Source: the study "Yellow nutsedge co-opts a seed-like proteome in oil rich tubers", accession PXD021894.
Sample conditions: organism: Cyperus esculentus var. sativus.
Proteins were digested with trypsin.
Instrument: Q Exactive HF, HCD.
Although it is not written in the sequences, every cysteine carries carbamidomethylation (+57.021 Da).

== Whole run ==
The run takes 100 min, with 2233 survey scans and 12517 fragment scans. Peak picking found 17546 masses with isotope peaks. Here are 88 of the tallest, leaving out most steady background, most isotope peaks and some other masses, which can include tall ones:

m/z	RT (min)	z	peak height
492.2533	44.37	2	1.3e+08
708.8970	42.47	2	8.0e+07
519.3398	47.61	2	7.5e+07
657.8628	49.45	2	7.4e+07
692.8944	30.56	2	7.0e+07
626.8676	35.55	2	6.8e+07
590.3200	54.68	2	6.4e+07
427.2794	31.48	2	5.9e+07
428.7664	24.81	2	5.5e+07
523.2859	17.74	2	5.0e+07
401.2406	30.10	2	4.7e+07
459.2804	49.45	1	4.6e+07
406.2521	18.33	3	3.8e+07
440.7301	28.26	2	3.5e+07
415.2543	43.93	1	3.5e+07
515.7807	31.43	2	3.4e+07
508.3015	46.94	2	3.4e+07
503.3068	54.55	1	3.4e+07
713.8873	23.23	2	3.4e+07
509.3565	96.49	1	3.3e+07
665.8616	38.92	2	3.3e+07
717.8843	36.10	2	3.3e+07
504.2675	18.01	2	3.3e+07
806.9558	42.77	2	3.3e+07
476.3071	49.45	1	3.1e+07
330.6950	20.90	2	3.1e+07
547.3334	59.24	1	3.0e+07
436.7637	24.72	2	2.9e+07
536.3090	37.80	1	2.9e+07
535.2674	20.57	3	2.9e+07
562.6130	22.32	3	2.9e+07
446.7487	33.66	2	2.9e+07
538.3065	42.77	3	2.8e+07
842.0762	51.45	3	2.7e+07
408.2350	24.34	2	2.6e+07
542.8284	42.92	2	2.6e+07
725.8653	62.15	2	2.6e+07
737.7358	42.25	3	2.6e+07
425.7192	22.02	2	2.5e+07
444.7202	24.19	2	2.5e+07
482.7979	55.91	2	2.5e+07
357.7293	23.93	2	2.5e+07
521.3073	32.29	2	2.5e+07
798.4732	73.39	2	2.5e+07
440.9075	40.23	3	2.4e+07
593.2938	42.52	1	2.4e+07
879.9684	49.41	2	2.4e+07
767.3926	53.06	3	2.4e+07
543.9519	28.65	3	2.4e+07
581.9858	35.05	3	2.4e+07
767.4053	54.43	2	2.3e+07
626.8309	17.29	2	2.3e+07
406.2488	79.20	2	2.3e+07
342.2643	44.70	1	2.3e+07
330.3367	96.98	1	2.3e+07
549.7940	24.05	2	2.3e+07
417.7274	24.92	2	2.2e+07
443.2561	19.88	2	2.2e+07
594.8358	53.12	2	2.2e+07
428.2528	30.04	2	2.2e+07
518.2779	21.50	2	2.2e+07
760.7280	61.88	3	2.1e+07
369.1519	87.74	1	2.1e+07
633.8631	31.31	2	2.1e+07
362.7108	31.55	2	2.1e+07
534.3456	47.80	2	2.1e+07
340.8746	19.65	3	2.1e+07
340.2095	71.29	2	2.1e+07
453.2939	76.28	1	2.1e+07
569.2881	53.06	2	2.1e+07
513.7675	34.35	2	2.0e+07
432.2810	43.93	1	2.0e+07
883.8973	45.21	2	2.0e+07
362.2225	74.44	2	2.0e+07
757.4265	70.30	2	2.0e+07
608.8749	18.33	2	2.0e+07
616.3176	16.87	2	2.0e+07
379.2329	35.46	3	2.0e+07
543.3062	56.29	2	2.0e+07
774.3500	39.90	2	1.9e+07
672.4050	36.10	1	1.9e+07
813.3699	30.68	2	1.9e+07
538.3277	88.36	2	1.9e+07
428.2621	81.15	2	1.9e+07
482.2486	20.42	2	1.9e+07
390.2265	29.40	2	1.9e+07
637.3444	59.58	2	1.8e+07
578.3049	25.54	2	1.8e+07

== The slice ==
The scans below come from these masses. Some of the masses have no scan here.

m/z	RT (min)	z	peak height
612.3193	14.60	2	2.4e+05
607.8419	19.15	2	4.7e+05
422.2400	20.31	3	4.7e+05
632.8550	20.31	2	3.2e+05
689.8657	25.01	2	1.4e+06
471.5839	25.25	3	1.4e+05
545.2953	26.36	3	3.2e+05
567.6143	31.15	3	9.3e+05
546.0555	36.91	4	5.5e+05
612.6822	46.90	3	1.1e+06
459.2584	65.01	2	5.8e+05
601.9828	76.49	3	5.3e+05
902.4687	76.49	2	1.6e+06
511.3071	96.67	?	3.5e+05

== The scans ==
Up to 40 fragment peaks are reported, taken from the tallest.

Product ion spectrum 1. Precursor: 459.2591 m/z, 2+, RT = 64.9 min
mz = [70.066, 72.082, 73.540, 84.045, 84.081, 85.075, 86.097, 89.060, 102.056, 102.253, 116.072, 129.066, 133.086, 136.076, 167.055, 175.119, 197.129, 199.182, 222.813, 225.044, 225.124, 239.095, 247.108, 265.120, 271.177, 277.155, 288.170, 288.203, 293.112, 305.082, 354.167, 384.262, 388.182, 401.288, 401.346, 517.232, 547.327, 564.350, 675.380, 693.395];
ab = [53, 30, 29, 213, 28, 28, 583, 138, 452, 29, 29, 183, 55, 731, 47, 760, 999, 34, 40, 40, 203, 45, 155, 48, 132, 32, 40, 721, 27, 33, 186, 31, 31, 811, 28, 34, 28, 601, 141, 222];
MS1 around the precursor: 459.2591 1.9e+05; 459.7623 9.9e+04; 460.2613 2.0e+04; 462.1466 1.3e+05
Putative peptide: [-17.0265]-QLEYIIR (tentative, 50%); or [-17.0265]-QIEYLLR (tentative, 50%)
The sequence fits with Ile and with Leu.
Marked peaks for the first candidate: 84.05 = a1; 86.10 = imm(L/I); 102.06 = imm(E); 136.08 = imm(Y); 175.12 = y1; 197.13 = a2; 225.12 = b2; 265.12 = int. EY-28; 271.18 = y2-17; 277.16 = int. YI; 288.20 = y2; 293.11 = int. EY; 354.17 = b3; 384.26 = y3-17; 401.29 = y3; 517.23 = b4; 547.33 = y4-17; 564.35 = y4; 675.38 = y5-18; 693.40 = y5

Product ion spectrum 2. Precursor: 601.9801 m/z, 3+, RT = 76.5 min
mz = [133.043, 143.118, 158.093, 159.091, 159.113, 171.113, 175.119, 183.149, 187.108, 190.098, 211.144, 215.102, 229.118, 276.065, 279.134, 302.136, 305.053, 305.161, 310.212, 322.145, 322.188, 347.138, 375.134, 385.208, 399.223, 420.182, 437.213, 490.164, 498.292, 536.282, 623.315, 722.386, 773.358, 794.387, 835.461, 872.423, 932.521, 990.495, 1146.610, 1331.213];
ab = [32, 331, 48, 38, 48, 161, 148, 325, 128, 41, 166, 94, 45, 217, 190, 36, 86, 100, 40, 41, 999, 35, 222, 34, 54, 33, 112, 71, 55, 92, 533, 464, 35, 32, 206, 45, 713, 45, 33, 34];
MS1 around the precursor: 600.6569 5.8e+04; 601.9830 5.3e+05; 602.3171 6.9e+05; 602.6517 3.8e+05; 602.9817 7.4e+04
Putative peptide: GILDVCDVPLVSVDFR (confident, 99%)
Marked peaks: 133.04 = imm(C(cam)); 143.12 = a2; 158.09 = y1-17; 159.11 = int. VS-28; 171.11 = b2; 175.12 = y1; 183.15 = int. PL-28; 187.11 = int. VS; 211.14 = int. PL; 215.10 = int. DV; 229.12 = int. LD; 276.07 = int. CD; 302.14 = int. SVD; 305.16 = y2-17; 310.21 = int. VPL; 322.19 = y2; 375.13 = int. DVC; 399.22 = b4; 437.21 = y3; 490.16 = int. DVCD; 498.29 = b5; 536.28 = y4; 623.32 = y5; 722.39 = y6; 773.36 = b7; 835.46 = y7; 872.42 = b8; 932.52 = y8; 1146.61 = y10

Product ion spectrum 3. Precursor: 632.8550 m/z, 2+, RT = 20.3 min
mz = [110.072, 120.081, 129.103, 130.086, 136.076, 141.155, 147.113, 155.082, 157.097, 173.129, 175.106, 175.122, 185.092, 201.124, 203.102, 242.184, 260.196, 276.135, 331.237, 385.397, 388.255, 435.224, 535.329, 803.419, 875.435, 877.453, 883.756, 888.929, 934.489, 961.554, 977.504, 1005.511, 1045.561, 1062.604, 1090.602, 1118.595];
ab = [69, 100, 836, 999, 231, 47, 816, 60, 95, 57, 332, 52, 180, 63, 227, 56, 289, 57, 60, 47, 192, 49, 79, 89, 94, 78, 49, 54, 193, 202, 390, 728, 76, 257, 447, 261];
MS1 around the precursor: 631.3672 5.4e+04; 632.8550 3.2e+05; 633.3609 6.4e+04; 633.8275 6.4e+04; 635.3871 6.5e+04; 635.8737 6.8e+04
Putative peptide: TTTGNRVFGALK (confident, 99%)
Marked peaks: 120.08 = imm(F); 129.10 = y1-18; 130.09 = y1-17; 147.11 = y1; 175.11 = a2; 185.09 = b2-18; 203.10 = b2; 242.18 = y2-18; 260.20 = y2; 276.14 = int. FGA; 331.24 = y3; 388.26 = y4; 535.33 = y5; 877.45 = b8; 961.55 = y9; 1005.51 = b10; 1062.60 = y10; 1090.60 = a11; 1118.60 = b11

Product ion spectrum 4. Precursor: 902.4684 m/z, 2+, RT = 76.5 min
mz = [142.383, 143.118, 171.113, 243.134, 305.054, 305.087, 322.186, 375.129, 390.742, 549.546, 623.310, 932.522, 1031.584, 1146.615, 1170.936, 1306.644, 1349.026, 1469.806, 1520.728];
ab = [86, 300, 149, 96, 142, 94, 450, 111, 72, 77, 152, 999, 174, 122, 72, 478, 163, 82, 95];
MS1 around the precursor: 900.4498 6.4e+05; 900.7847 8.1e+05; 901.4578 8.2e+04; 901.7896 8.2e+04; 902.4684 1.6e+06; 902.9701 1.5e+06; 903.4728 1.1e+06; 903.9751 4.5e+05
The same neutral mass as scan 2, at another charge and at about the same time. Shared peaks include that scan's b2, y2, y5, y8 and y10.
Putative peptide: GILDVCDVPLVSVDFR (confident, 99%)
Marked peaks: 143.12 = a2; 171.11 = b2; 322.19 = y2; 375.13 = int. DVC; 623.31 = y5; 932.52 = y8; 1031.58 = y9; 1146.62 = y10; 1306.64 = y11; 1520.73 = y13

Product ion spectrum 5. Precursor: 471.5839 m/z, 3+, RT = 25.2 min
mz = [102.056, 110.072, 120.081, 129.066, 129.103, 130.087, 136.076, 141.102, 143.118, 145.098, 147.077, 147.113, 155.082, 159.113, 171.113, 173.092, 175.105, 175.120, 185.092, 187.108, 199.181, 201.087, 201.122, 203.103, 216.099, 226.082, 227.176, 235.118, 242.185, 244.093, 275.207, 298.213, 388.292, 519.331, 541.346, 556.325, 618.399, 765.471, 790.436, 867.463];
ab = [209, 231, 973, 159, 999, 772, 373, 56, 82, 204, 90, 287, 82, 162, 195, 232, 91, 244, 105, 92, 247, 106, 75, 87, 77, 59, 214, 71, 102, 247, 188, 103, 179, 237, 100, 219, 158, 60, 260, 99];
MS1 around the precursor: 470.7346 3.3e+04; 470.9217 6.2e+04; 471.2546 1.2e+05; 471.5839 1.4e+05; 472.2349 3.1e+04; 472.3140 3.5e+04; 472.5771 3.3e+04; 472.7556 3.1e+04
Putative peptide: not identified

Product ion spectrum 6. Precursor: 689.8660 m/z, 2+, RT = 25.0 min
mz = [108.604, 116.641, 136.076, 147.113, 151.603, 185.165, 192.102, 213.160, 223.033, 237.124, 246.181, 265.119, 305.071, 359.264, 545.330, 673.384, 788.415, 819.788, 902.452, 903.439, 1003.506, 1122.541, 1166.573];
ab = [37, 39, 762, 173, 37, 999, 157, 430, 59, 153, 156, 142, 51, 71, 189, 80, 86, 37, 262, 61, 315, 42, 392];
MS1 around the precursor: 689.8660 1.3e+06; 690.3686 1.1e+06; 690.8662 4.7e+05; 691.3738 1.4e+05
Putative peptide: LVYTNDQGEIVK (confident, 99%)
Marked peaks: 136.08 = imm(Y); 147.11 = y1; 185.17 = a2; 213.16 = b2; 237.12 = int. YT-28; 246.18 = y2; 265.12 = int. YT; 359.26 = y3; 545.33 = y5; 673.38 = y6; 788.42 = y7; 902.45 = y8; 1003.51 = y9; 1166.57 = y10

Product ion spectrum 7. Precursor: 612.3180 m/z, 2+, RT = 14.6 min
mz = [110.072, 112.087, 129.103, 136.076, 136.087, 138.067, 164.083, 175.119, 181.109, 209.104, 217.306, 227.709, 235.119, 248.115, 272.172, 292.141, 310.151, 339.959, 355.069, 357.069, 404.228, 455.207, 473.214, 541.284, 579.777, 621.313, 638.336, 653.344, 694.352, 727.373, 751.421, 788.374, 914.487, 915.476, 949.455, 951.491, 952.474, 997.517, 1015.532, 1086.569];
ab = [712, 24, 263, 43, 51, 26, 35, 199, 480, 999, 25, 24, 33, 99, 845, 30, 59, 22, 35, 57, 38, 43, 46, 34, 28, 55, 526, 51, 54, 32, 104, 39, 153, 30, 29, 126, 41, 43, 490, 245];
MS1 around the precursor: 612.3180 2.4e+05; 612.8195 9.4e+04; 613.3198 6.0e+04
Putative peptide: HATYLPHTAGR (confident, 99%)
Marked peaks: 110.07 = imm(H); 112.09 = imm(R-17); 136.08 = imm(Y); 175.12 = y1; 181.11 = a2; 209.10 = b2; 235.12 = int. PH; 292.14 = b3-18; 310.15 = b3; 404.23 = y4; 455.21 = b4-18; 473.21 = b4; 541.28 = y5; 621.31 = y6-17; 638.34 = y6; 751.42 = y7; 914.49 = y8; 997.52 = y9-18; 1015.53 = y9; 1086.57 = y10

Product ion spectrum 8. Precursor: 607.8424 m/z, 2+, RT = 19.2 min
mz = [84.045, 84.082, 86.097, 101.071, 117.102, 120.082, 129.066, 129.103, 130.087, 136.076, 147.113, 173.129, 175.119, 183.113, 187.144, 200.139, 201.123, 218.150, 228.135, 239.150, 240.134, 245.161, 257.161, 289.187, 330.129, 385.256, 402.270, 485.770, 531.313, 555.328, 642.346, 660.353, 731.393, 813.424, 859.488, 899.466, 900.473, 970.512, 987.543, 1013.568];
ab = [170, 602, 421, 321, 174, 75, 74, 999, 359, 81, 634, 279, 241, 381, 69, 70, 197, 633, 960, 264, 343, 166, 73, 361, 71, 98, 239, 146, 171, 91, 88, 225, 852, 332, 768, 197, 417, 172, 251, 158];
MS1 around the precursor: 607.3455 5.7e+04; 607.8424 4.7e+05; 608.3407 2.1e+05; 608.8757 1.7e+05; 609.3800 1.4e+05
Putative peptide: GAVQKAEELAAK (confident, 99%)
Marked peaks: 84.05 = imm(E-18); 84.08 = imm(K-17); 86.10 = imm(L/I); 101.07 = a2; 129.07 = b2; 129.10 = y1-18; 130.09 = y1-17; 147.11 = y1; 200.14 = a3; 201.12 = y2-17; 218.15 = y2; 228.14 = b3; 257.16 = int. QK; 289.19 = y3; 330.13 = int. AEE; 402.27 = y4; 485.77 = y9-17^2; 531.31 = y5; 555.33 = b6; 642.35 = y6-18; 660.35 = y6; 731.39 = y7; 859.49 = y8; 970.51 = y9-17; 987.54 = y9

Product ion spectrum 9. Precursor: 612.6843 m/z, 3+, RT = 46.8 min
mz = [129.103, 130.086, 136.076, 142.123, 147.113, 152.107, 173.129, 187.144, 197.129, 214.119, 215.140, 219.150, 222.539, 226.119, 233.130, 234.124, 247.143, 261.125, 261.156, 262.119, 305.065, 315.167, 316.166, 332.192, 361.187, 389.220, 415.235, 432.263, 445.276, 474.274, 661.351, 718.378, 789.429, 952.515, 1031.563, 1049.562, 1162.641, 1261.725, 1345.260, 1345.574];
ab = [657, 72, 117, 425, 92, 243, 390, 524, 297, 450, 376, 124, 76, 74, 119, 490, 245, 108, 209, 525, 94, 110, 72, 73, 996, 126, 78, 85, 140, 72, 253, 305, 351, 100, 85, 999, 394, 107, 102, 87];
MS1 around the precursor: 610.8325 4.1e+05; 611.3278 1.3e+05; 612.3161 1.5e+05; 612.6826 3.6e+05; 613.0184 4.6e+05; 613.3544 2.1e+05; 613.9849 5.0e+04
Putative peptide: LTVNFVLPYKSEIANK (confident, 99%)
Marked peaks: 129.10 = y1-18; 130.09 = y1-17; 136.08 = imm(Y); 147.11 = y1; 187.14 = a2; 197.13 = b2-18; 215.14 = b2; 261.16 = y2; 315.17 = y3-17; 332.19 = y3; 361.19 = int. VNF; 389.22 = int. PYK; 445.28 = y4; 474.27 = int. NFVL; 661.35 = y6; 718.38 = int. PYKSEI; 952.52 = y8; 1031.56 = y9-18; 1049.56 = y9; 1162.64 = y10; 1261.73 = y11

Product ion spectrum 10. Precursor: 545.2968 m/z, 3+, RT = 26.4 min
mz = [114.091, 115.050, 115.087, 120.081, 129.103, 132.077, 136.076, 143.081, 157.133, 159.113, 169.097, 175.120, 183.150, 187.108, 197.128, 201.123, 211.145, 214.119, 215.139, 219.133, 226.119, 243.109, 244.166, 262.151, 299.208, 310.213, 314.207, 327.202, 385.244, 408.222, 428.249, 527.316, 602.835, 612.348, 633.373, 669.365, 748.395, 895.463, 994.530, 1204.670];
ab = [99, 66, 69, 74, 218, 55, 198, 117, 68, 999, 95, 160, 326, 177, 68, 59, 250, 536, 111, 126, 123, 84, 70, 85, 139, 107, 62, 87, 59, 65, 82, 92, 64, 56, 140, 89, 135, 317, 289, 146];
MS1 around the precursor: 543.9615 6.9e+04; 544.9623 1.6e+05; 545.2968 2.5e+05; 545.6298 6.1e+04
Putative peptide: SVGGQPIVFDSVKGSR via the M+1 peak (confident, 98%)
Marked peaks: 115.05 = int. GG; 120.08 = imm(F); 159.11 = a2; 169.10 = b2-18; 175.12 = y1; 183.15 = int. PI-28; 187.11 = b2; 211.15 = int. PI; 214.12 = int. VGG; 226.12 = b3-18; 243.11 = int. GGQ; 262.15 = y2; 310.21 = int. PIV; 602.84 = y11^2; 633.37 = y6; 748.40 = y7; 895.46 = y8; 994.53 = y9; 1204.67 = y11

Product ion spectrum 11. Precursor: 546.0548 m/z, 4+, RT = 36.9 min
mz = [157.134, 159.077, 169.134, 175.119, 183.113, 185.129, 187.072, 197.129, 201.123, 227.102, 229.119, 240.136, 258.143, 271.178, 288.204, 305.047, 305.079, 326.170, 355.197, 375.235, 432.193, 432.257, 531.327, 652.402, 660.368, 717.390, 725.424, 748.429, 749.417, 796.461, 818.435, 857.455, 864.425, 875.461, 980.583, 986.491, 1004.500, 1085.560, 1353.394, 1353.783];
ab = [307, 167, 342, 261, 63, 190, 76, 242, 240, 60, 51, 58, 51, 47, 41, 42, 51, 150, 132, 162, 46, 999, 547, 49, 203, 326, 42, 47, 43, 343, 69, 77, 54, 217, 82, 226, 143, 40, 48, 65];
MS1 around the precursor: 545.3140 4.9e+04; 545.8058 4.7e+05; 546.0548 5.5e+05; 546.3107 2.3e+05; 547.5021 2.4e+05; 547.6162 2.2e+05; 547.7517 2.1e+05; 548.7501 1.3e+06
Putative peptide: no peptide assigned

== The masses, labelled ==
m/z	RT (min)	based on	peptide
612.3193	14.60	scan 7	HATYLPHTAGR
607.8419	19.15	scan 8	GAVQKAEELAAK
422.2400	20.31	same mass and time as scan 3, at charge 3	TTTGNRVFGALK
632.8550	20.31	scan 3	TTTGNRVFGALK
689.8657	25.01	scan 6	LVYTNDQGEIVK
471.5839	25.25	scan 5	unlabelled
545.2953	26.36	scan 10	SVGGQPIVFDSVKGSR via the M+1 peak
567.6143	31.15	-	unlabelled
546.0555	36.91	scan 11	unlabelled
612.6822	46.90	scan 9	LTVNFVLPYKSEIANK
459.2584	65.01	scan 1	[-17.0265]-QLEYIIR (I or L uncertain)
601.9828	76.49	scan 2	GILDVCDVPLVSVDFR
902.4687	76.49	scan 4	GILDVCDVPLVSVDFR
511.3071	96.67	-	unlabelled